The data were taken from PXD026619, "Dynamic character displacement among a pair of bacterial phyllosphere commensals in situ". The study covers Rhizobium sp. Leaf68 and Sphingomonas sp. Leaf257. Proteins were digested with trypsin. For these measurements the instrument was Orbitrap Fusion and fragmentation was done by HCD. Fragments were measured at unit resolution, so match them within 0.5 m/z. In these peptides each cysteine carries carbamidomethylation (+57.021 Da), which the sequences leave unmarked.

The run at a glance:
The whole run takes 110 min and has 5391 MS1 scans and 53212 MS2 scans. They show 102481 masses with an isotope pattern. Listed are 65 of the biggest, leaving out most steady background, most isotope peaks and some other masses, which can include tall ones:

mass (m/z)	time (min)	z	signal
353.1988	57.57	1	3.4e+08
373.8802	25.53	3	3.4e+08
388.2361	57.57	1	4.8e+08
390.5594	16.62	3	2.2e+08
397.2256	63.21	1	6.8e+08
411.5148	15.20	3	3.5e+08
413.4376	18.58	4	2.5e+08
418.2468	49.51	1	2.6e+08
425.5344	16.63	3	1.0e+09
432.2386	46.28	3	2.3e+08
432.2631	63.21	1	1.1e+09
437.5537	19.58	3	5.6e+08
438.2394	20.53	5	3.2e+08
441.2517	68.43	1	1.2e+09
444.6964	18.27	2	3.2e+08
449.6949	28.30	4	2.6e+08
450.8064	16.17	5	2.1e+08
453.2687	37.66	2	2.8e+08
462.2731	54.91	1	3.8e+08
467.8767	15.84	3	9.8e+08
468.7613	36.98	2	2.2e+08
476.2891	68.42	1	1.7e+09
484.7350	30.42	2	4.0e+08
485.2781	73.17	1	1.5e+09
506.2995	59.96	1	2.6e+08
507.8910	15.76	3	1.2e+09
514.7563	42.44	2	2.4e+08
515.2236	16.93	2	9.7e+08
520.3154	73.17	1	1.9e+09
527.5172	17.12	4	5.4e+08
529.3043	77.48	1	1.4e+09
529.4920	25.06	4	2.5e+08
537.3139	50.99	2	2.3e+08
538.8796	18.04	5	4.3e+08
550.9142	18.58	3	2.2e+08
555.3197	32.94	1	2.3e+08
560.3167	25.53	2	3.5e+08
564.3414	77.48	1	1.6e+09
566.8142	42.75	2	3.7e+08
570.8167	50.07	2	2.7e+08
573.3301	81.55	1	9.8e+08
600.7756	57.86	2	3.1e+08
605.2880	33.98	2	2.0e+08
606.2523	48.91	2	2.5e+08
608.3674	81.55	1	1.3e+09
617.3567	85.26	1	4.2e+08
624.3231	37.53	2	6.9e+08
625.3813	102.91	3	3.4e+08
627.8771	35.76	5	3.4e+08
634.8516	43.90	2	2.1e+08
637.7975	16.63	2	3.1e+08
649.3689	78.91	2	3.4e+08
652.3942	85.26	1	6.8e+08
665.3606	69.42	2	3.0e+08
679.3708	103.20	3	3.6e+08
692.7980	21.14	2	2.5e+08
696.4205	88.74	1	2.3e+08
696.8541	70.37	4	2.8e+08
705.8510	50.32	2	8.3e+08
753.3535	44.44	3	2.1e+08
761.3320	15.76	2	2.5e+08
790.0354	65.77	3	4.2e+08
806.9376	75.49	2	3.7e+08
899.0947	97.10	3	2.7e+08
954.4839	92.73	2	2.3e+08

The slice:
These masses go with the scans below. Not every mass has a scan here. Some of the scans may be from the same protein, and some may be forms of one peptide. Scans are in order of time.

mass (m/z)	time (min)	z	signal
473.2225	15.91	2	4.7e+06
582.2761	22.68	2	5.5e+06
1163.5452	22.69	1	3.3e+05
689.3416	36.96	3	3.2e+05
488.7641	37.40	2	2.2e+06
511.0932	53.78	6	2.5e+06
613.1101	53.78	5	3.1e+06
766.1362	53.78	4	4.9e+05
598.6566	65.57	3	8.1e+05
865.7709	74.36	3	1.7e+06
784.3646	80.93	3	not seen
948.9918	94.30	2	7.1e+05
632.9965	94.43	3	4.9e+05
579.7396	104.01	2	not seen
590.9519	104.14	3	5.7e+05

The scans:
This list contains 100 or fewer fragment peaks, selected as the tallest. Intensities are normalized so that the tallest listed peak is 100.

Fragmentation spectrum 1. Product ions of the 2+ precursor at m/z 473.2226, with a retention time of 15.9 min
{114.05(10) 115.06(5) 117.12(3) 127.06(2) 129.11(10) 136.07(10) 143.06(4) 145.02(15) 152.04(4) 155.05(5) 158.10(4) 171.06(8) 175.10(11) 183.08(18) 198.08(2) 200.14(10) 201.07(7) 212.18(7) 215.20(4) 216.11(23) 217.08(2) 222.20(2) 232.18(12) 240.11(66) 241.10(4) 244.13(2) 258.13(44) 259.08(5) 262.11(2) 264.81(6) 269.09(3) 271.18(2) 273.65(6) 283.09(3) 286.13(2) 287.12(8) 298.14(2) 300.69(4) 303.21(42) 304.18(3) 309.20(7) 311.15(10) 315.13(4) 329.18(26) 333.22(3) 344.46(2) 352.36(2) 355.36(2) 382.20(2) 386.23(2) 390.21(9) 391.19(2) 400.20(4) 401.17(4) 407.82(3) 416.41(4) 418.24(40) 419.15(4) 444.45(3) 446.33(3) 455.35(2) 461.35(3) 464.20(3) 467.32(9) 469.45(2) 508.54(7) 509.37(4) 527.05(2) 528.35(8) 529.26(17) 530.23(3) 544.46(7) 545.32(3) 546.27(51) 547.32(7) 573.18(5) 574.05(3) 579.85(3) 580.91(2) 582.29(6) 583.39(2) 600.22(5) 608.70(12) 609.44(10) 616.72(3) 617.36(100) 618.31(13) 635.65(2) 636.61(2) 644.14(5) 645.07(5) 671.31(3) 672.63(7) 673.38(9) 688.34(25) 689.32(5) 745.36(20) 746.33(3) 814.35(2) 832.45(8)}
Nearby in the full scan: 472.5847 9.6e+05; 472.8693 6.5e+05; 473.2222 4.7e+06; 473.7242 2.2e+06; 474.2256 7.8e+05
Putative IDs:
  EAQAEQNR, 70%
  something unlisted, 30%
Fragment assignments: y1 +R 175.10, y4 +EQN 546.27, y5 +A 617.36, y6 +Q 745.36, b3 +EAQ 329.18, b5 +AE 529.26, y1-17 158.10, y2-18 271.18, y4-18 528.35, b2-18 183.08, b3-18 311.15, b4-18 382.20, b5 13C 530.23, y4 13C 547.32, y5 13C 618.31, y6 13C 746.33

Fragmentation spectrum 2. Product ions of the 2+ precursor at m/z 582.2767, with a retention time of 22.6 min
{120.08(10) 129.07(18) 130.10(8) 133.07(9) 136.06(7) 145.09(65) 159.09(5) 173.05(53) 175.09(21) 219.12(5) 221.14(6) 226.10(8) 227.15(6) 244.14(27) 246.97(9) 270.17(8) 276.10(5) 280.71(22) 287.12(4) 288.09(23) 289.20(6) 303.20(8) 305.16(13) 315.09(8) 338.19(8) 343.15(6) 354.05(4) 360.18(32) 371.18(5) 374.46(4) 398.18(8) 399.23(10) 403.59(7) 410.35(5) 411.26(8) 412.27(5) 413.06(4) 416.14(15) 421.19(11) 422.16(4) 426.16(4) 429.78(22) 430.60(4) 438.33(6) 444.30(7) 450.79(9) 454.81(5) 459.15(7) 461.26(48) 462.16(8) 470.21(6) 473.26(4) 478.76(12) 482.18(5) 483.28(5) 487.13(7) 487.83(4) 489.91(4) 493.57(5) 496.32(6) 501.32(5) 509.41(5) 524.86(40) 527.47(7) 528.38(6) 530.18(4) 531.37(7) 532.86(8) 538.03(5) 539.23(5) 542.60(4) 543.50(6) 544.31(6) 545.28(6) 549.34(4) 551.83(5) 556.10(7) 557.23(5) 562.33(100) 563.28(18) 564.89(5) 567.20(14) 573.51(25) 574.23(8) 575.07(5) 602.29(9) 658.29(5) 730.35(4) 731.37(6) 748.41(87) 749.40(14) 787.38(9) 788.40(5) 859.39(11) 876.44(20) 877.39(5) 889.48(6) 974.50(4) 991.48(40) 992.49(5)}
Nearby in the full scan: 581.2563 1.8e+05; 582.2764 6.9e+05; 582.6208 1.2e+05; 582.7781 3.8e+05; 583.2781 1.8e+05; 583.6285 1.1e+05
Putative IDs:
  TADQWTTGQR, 99%
Fragment assignments: y1 +R 175.09, y2 +Q 303.20, y3 +G 360.18, y4 +T 461.26, y5 +T 562.33, y6 +W 748.41, y7 +Q 876.44, y8 +D 991.48, b2 +TA 173.05, b3 +D 288.09, b4 +Q 416.14, b5 +W 602.29, y3-17 343.15, y5-17 545.28, y6-18 730.35, y6-17 731.37, y7-17 859.39, y7-18^2 429.78, b3-18 270.17, b4-18 398.18, b4-17 399.23, b7-17 787.38, a2 145.09, prec-18^2 573.51, Imm-W 159.09, y4 13C 462.16, y5 13C 563.28, y6 13C 749.40, b7-17 13C 788.40, y7 13C 877.39, y8 13C 992.49

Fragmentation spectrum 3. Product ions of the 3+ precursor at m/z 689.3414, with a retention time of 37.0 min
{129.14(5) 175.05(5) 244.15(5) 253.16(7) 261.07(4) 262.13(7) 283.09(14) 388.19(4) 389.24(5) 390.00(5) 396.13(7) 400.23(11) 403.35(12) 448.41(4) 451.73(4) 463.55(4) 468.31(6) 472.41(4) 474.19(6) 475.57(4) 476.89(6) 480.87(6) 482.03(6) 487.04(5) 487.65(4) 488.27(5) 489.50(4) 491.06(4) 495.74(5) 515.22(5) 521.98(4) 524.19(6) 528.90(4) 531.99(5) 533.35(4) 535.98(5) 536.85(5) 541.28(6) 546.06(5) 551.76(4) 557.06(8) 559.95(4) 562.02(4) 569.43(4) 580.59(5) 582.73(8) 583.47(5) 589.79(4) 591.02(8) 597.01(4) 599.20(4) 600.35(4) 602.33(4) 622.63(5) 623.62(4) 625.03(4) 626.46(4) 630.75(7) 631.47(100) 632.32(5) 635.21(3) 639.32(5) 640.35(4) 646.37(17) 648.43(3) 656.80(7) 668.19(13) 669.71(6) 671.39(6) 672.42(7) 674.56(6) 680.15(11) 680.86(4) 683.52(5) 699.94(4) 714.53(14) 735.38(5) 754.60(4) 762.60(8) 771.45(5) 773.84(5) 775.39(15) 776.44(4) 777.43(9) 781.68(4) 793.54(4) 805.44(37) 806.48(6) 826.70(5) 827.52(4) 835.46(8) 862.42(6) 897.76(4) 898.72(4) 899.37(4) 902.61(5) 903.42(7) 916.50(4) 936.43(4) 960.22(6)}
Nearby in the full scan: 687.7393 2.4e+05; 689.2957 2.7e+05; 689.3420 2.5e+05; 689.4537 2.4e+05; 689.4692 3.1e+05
Putative IDs:
  LRPTAEHPPYEPYDGAPR, 99%
Fragment assignments: y1 +R 175.05, y4 +GAP 400.23, y5 +D 515.22, y7 +PY 775.39, y10^2 +PYE 582.73, y11^2 +P 631.47, b4 468.31, b6 +AE 668.19, b7 +H 805.44, b7^2 403.35, b8 +P 902.61, b11^2 +PYE 646.37, a7 777.43, b7 13C 806.48

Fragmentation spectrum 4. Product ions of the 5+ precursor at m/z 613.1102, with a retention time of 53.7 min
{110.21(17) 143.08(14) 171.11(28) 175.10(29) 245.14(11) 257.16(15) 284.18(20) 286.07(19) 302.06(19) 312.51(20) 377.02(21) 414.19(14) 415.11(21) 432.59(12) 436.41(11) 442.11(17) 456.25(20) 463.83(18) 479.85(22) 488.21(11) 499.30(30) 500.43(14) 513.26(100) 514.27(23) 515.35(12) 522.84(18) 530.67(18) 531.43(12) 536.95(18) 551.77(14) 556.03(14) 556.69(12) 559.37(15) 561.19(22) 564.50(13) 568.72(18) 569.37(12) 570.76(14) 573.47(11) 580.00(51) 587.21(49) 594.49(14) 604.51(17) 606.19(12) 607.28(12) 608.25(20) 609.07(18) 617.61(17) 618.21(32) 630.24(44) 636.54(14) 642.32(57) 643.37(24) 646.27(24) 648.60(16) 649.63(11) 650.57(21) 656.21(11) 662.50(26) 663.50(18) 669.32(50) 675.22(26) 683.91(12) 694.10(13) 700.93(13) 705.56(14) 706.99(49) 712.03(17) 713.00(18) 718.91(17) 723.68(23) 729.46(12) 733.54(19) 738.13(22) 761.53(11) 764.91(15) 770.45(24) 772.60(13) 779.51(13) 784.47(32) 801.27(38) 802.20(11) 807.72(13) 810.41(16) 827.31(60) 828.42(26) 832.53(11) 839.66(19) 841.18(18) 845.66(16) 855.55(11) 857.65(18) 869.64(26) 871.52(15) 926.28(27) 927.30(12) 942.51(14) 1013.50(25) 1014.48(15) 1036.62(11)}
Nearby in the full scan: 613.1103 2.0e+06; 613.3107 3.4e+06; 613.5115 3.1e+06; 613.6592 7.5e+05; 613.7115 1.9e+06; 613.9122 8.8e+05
Putative IDs:
  LGDELGGHIVTGHVDGVGHVVSVGQEGGSHR, 99%
Fragment assignments: y1 +R 175.10, y4 +GSH 456.25, y5 +G 513.26, y8 +GQE 827.31, y10 +SV 1013.50, b2 +LG 171.11, b3 +D 286.07, b4 +E 415.11, b18^2 857.65, a2 143.08, y6 or b7 642.32, y7 or b16-18^2 770.45, b16^2 or b8 779.51, Imm-H 110.21, y5 13C 514.27, y8 13C 828.42, y10 13C 1014.48

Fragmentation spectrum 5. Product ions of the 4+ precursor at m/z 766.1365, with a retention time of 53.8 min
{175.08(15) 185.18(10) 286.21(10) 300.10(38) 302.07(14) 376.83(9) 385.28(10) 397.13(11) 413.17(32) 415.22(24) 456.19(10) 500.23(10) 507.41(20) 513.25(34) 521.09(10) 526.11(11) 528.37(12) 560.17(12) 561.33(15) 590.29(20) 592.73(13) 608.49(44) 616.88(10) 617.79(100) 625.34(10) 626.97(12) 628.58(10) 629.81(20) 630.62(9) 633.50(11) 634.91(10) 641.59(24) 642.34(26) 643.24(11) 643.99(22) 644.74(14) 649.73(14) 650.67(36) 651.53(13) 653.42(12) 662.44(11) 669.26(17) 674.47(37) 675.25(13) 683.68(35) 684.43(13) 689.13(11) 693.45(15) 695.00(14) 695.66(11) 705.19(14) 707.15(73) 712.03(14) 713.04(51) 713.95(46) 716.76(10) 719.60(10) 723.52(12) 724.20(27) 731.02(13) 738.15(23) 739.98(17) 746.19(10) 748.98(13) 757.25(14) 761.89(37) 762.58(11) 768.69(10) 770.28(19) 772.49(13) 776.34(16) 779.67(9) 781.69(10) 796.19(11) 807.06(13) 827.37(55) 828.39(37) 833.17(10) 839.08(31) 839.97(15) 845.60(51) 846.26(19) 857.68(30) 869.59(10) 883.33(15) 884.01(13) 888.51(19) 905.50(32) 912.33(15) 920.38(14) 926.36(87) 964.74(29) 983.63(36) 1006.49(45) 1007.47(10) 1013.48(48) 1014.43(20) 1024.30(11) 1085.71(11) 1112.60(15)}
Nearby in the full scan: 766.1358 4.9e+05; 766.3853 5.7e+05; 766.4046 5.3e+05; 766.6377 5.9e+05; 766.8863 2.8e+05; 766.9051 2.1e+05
Same neutral mass as scan 4, at another charge and at about the same time. Recurring here: that scan's b3, b4, b18^2, y1, y4, y5, y8 and y10.
Putative IDs:
  LGDELGGHIVTGHVDGVGHVVSVGQEGGSHR, 99%
Fragment assignments: y1 +R 175.08, y4 +GSH 456.19, y5 +G 513.25, y7 +QE 770.28, y8 +G 827.37, y9 +V 926.36, y10 +S 1013.48, y10^2 507.41, y11 +V 1112.60, y16^2 781.69, y17^2 +D 839.08, y22^2 1085.71, y26^3 845.60, y30^3 983.63, b3 +LGD 286.21, b4 +E 415.22, b13^2 643.99, b14^2 +V 693.45, b16^2 +DG 779.67, b18^2 +VG 857.68, b19^3 +H 617.79, b20^3 +V 650.67, b21^3 +V 683.68, b22^3 +S 713.04, b4-18 397.13, y6 or b7 642.34, y18^2 or b28^3 888.51, y8 13C 828.39, y10 13C 1014.43

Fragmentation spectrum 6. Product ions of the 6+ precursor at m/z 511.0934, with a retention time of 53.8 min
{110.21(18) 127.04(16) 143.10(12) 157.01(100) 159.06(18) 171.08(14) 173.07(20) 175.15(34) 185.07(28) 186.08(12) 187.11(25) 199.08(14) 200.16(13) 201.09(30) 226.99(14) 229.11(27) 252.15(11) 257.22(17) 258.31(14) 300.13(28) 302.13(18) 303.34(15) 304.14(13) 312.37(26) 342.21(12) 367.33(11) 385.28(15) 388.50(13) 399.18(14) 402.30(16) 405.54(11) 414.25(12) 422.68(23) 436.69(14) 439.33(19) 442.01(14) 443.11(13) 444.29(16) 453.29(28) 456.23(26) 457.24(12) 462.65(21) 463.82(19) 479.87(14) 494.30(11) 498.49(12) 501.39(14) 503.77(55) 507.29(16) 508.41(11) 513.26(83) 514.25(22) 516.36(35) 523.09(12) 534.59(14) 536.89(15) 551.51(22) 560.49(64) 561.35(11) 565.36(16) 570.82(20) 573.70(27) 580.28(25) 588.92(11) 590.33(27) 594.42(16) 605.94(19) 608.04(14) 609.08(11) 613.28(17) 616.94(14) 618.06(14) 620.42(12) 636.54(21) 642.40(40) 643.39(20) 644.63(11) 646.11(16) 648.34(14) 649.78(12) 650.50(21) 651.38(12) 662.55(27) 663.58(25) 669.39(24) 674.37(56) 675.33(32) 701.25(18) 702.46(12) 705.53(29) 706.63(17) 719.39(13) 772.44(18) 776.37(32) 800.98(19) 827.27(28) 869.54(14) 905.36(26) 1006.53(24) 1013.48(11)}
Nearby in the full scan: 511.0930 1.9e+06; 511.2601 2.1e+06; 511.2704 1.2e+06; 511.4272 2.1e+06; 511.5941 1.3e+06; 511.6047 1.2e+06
The same neutral mass as scan 5, in a different charge state and at about the same time. Recurring here: scan 5's y1, y4, y5, y8 and y10.
Putative IDs:
  LGDELGGHIVTGHVDGVGHVVSVGQEGGSHR, 99%
Fragment assignments: y1 +R 175.15, y2 +H 312.37, y3 +S 399.18, y4 +G 456.23, y5 +G 513.26, y8 +GQE 827.27, y10 +SV 1013.48, b2 +LG 171.08, a2 143.10, y1-18 or y2^2 157.01, y6 or b7 642.40, Imm-H 110.21, y5 13C 514.25

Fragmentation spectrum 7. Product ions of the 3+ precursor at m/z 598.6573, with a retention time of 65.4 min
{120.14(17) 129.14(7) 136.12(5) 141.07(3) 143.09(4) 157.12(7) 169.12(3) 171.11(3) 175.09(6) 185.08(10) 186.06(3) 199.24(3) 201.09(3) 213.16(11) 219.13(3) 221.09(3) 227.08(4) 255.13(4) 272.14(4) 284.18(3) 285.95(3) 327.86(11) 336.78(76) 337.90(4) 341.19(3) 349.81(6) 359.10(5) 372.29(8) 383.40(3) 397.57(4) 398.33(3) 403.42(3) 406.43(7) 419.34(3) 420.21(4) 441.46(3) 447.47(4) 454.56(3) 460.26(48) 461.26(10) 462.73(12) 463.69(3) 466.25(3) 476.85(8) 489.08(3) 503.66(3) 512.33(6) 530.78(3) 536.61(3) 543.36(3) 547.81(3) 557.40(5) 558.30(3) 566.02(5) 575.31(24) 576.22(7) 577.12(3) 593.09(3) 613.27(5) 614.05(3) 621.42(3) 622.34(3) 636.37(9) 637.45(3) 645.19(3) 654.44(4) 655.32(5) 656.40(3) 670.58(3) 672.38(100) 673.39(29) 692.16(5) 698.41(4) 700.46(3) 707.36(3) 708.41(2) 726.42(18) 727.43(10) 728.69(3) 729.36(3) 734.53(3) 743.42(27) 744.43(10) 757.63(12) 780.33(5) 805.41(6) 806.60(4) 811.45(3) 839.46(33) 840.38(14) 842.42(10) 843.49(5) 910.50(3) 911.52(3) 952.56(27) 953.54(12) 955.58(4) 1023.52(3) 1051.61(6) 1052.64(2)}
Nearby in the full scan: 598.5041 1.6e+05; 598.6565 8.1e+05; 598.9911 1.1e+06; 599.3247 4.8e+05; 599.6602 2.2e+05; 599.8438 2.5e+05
Putative IDs:
  FAAEHGIILVAPDTSPR, 99%
Fragment assignments: y1 +R 175.09, y4 +TSP 460.26, y5 +D 575.31, y6 +P 672.38, y6^2 336.78, y7 +A 743.42, y7^2 372.29, y8 +V 842.42, y9 +L 955.58, b2 +FA 219.13, b6 613.27, b7 +I 726.42, b8 +I 839.46, b8^2 420.21, b9 +L 952.56, b10 +V 1051.61, y1-18 157.12, y3-18 341.19, b2-18 201.09, Imm-F 120.14, y4 13C 461.26, y5 13C 576.22, y6 13C 673.39, b7 13C 727.43, y7 13C 744.43, b8 13C 840.38, y8 13C 843.49, b9 13C 953.54, b10 13C 1052.64

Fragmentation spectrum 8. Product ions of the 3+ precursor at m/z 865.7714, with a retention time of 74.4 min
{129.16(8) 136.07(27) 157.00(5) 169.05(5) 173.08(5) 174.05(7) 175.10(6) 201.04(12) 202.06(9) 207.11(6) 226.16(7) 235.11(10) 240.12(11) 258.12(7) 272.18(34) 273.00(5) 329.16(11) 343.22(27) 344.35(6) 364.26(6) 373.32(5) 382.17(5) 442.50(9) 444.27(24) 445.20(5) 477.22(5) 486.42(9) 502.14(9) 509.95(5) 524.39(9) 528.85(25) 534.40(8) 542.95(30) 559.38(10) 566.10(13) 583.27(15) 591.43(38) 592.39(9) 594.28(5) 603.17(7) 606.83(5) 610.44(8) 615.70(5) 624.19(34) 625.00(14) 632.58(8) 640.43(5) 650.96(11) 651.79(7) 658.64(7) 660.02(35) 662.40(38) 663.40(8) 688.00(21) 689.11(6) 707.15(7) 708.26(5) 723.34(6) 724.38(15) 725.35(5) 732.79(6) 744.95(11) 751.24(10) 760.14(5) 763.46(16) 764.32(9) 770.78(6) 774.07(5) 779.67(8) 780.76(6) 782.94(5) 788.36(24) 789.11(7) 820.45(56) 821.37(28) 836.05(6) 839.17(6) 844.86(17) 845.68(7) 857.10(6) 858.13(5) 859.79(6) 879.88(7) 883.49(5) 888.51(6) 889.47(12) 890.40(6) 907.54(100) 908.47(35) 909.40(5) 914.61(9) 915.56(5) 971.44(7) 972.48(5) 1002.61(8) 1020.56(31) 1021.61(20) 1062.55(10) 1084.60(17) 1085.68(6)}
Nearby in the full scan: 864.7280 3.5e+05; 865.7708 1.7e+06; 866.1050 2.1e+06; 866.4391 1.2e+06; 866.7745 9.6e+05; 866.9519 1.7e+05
Putative IDs:
  NSPQRPAYGLYAEQLSGTAFTAPR, 99%
Fragment assignments: y2 +PR 272.18, y3 +A 343.22, y4 +T 444.27, y5 +F 591.43, y6 +A 662.40, y7 +T 763.46, y8 +G 820.45, y9 +S 907.54, y10 +L 1020.56, b5 583.27, b9 971.44, b9^2 486.42, b10 +L 1084.60, b10^2 542.95, b11^2 +Y 624.19, b12^2 +A 660.02, b13^2 +E 724.38, b14^2 +Q 788.36, b15^2 +L 844.86, b16^2 +S 888.51, y9-18 889.47, b12-18^2 650.96, Imm-Y 136.07, y4 13C 445.20, y5 13C 592.39, y6 13C 663.40, y7 13C 764.32, y8 13C 821.37, y9 13C 908.47, b9 13C 972.48, y10 13C 1021.61, b10 13C 1085.68

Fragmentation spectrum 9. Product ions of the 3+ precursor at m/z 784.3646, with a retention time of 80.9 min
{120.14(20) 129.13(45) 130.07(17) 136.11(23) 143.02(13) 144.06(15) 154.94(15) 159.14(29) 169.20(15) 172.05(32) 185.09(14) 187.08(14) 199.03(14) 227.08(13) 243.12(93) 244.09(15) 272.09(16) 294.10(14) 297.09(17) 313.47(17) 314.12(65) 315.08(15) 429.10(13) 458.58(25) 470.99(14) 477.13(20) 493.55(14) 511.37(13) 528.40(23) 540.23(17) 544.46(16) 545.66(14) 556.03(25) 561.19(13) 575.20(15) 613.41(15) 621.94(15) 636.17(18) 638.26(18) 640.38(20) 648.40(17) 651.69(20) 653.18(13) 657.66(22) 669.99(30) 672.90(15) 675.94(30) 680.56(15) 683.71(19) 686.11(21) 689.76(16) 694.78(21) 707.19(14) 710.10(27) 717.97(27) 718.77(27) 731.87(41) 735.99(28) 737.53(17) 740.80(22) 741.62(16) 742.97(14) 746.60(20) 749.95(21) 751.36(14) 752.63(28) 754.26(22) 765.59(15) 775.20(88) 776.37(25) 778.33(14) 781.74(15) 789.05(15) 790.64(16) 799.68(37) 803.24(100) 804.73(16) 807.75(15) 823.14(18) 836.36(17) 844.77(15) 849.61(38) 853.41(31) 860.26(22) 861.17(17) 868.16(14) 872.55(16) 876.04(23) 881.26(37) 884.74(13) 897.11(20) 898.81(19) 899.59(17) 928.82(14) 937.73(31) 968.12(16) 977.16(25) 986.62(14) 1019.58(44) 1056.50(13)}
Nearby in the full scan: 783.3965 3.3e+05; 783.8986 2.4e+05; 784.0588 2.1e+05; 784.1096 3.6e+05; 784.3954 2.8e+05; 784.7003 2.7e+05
Putative IDs: unidentified

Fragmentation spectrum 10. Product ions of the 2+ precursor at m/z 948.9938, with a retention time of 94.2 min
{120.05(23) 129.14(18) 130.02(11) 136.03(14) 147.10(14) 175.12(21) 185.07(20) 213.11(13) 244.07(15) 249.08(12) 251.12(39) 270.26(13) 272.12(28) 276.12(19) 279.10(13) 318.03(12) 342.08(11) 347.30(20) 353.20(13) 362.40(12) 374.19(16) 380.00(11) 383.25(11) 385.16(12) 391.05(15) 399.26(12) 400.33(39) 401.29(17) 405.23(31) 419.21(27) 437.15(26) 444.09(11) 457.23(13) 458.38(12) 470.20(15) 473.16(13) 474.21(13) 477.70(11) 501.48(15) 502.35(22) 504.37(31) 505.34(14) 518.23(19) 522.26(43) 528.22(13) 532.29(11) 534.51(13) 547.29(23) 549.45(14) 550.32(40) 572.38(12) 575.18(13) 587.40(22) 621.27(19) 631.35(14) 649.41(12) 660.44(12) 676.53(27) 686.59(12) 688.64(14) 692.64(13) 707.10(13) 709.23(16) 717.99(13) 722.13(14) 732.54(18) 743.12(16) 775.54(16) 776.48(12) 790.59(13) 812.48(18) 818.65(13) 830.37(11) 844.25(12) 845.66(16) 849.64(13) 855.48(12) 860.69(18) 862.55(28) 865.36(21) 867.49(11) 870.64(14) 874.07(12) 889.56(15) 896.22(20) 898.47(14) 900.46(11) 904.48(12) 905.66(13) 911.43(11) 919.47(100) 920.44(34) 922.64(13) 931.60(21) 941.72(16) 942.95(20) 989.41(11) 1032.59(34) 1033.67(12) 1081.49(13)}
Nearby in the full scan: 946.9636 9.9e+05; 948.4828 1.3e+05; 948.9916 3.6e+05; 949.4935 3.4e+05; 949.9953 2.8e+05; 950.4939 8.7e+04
Putative IDs:
  MFTGIVTDIGSVTAVETR, 99%
Fragment assignments: y1 +R 175.12, y2 +T 276.12, y3 +E 405.23, y4 +V 504.37, y7 +VTA 775.54, y8 +S 862.55, y9 +G 919.47, y10 +I 1032.59, b2 +MF 279.10, b4 +TG 437.15, b5 +I 550.32, b6 +V 649.41, b8 +TD 865.36, b4-18 419.21, b5-18 532.29, b6-18 631.35, a2 251.12, a5 522.26, Imm-F 120.05, y4 13C 505.34, y9 13C 920.44, y10 13C 1033.67

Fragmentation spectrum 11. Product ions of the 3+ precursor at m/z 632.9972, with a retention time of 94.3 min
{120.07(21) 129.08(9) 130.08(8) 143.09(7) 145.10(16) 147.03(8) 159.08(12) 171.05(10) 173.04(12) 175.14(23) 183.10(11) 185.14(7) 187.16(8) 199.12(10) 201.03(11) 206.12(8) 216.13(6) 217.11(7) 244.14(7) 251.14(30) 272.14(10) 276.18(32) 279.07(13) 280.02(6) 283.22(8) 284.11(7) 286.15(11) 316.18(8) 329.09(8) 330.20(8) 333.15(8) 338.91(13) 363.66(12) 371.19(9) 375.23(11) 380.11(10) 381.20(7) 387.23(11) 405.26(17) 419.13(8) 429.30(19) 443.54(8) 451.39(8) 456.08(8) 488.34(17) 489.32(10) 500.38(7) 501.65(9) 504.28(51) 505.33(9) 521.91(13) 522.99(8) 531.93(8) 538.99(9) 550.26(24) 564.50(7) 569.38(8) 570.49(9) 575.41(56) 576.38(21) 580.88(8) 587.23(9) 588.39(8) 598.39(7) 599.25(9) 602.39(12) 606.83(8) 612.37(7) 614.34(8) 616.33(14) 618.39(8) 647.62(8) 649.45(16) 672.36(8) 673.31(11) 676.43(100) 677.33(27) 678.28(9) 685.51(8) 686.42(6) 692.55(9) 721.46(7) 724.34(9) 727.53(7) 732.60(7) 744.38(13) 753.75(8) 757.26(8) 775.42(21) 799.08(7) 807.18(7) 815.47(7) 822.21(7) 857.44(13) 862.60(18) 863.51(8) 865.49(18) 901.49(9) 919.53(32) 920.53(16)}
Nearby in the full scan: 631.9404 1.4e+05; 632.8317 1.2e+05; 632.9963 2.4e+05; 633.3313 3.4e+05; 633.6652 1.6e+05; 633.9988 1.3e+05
The same neutral mass as scan 10, in a different charge state and at about the same time. Shared peaks include scan 10's b8, y1, y2, y3, y4, y7, y8 and y9.
Putative IDs:
  MFTGIVTDIGSVTAVETR, 99%
Fragment assignments: y1 +R 175.14, y2 +T 276.18, y3 +E 405.26, y4 +V 504.28, y5 +A 575.41, y6 +T 676.43, y6^2 338.91, y7 +V 775.42, y8 +S 862.60, y9 +G 919.53, b2 +MF 279.07, b3 +T 380.11, b5 +GI 550.26, b6 +V 649.45, b8 +TD 865.49, y3-18 387.23, a2 251.14, Imm-F 120.07, y4 13C 505.33, y5 13C 576.38, y6 13C 677.33, y8 13C 863.51, y9 13C 920.53

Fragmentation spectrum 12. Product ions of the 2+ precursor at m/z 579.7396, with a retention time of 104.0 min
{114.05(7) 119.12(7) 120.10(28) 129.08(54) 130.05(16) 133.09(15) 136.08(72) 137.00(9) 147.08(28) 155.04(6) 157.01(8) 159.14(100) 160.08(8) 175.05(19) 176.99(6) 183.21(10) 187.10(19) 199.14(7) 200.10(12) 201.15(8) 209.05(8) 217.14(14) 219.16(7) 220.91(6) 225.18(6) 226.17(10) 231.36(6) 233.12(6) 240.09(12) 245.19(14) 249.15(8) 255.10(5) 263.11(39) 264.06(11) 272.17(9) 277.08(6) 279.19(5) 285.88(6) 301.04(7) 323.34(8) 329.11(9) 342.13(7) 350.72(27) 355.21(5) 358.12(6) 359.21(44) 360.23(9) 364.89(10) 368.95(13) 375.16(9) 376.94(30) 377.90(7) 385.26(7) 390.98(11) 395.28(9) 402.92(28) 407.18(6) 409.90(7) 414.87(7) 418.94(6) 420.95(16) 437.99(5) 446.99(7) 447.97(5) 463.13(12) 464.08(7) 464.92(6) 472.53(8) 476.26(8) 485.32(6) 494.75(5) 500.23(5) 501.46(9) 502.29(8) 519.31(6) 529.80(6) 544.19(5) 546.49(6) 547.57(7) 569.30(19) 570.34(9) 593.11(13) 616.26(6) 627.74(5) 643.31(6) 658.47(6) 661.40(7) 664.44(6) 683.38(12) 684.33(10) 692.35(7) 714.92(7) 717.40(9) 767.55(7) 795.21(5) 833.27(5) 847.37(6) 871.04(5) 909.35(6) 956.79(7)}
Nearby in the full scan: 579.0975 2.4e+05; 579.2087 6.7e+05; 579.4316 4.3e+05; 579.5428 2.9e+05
Putative IDs: no confident match

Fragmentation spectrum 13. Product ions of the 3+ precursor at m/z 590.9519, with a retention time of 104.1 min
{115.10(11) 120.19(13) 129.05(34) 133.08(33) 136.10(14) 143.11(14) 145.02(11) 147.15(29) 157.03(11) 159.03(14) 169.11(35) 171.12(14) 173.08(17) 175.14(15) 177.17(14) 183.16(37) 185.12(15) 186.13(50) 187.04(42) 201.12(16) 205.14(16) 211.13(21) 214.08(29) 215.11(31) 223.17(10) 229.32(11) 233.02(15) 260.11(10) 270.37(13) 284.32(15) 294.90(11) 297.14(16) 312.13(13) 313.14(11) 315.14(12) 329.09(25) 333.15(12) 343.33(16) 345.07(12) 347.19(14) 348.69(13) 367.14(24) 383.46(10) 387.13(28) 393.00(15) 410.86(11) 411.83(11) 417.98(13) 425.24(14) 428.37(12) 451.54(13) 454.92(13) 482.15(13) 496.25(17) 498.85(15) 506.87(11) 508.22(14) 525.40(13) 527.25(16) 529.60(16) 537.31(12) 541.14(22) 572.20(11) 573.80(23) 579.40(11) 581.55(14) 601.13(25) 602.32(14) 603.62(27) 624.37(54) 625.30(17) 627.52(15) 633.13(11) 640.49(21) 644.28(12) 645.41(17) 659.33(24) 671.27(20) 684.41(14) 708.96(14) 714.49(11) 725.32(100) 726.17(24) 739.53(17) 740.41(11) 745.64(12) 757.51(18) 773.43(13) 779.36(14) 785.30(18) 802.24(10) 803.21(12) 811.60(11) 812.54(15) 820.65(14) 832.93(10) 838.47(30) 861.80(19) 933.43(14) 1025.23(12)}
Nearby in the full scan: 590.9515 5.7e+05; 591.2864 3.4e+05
Putative IDs:
  NVMSEAMGLITGAYDAK, 99%
Fragment assignments: y1 +K 147.15, y3 +DA 333.15, y4 +Y 496.25, y6 +GA 624.37, y7 +T 725.32, y8 +I 838.47, y15^2 779.36, b2 +NV 214.08, b9 933.43, y1-18 129.05, y2-17 201.12, a2 186.13, b8^2 or y8-18^2 410.86, Imm-Y 136.10, y6 13C 625.30, y7 13C 726.17

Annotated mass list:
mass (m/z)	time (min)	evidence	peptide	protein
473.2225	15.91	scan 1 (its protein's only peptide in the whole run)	EAQAEQNR (uncertain)	DUF4169 family protein (A0A7Z0J101), if the peptide is right (rests on one peptide)
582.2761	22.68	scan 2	TADQWTTGQR	Riboflavin synthase (A0ABU5LQY2)
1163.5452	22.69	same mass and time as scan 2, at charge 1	TADQWTTGQR	Riboflavin synthase (A0ABU5LQY2)
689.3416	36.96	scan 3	LRPTAEHPPYEPYDGAPR	hmgA
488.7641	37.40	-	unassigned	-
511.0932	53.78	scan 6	LGDELGGHIVTGHVDGVGHVVSVGQEGGSHR	Riboflavin synthase (A0ABU5LQY2)
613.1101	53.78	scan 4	LGDELGGHIVTGHVDGVGHVVSVGQEGGSHR	Riboflavin synthase (A0ABU5LQY2)
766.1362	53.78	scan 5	LGDELGGHIVTGHVDGVGHVVSVGQEGGSHR	Riboflavin synthase (A0ABU5LQY2)
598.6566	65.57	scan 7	FAAEHGIILVAPDTSPR	fghA
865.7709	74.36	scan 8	NSPQRPAYGLYAEQLSGTAFTAPR	hmgA
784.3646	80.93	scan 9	unassigned	-
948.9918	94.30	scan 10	MFTGIVTDIGSVTAVETR	Riboflavin synthase (A0ABU5LQY2)
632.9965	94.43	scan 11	MFTGIVTDIGSVTAVETR	Riboflavin synthase (A0ABU5LQY2)
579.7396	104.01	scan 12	unassigned	-
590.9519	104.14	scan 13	NVMSEAMGLITGAYDAK	hmgA

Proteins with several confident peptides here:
- Scans 2, 4, 5, 6, 10 and 11: 3 peptides of Riboflavin synthase (N4G62_09965, A0ABU5LQY2, Sphingomonas sanguinis). These scans cover residues 1-18, 69-78 and 87-117 of its 200 residues.
- Scans 3, 8 and 13: 3 peptides of Homogentisate 1,2-dioxygenase (hmgA, A0ABU5LKN4, Sphingomonas sanguinis). These scans cover residues 27-50, 61-78 and 330-346 of its 426 residues.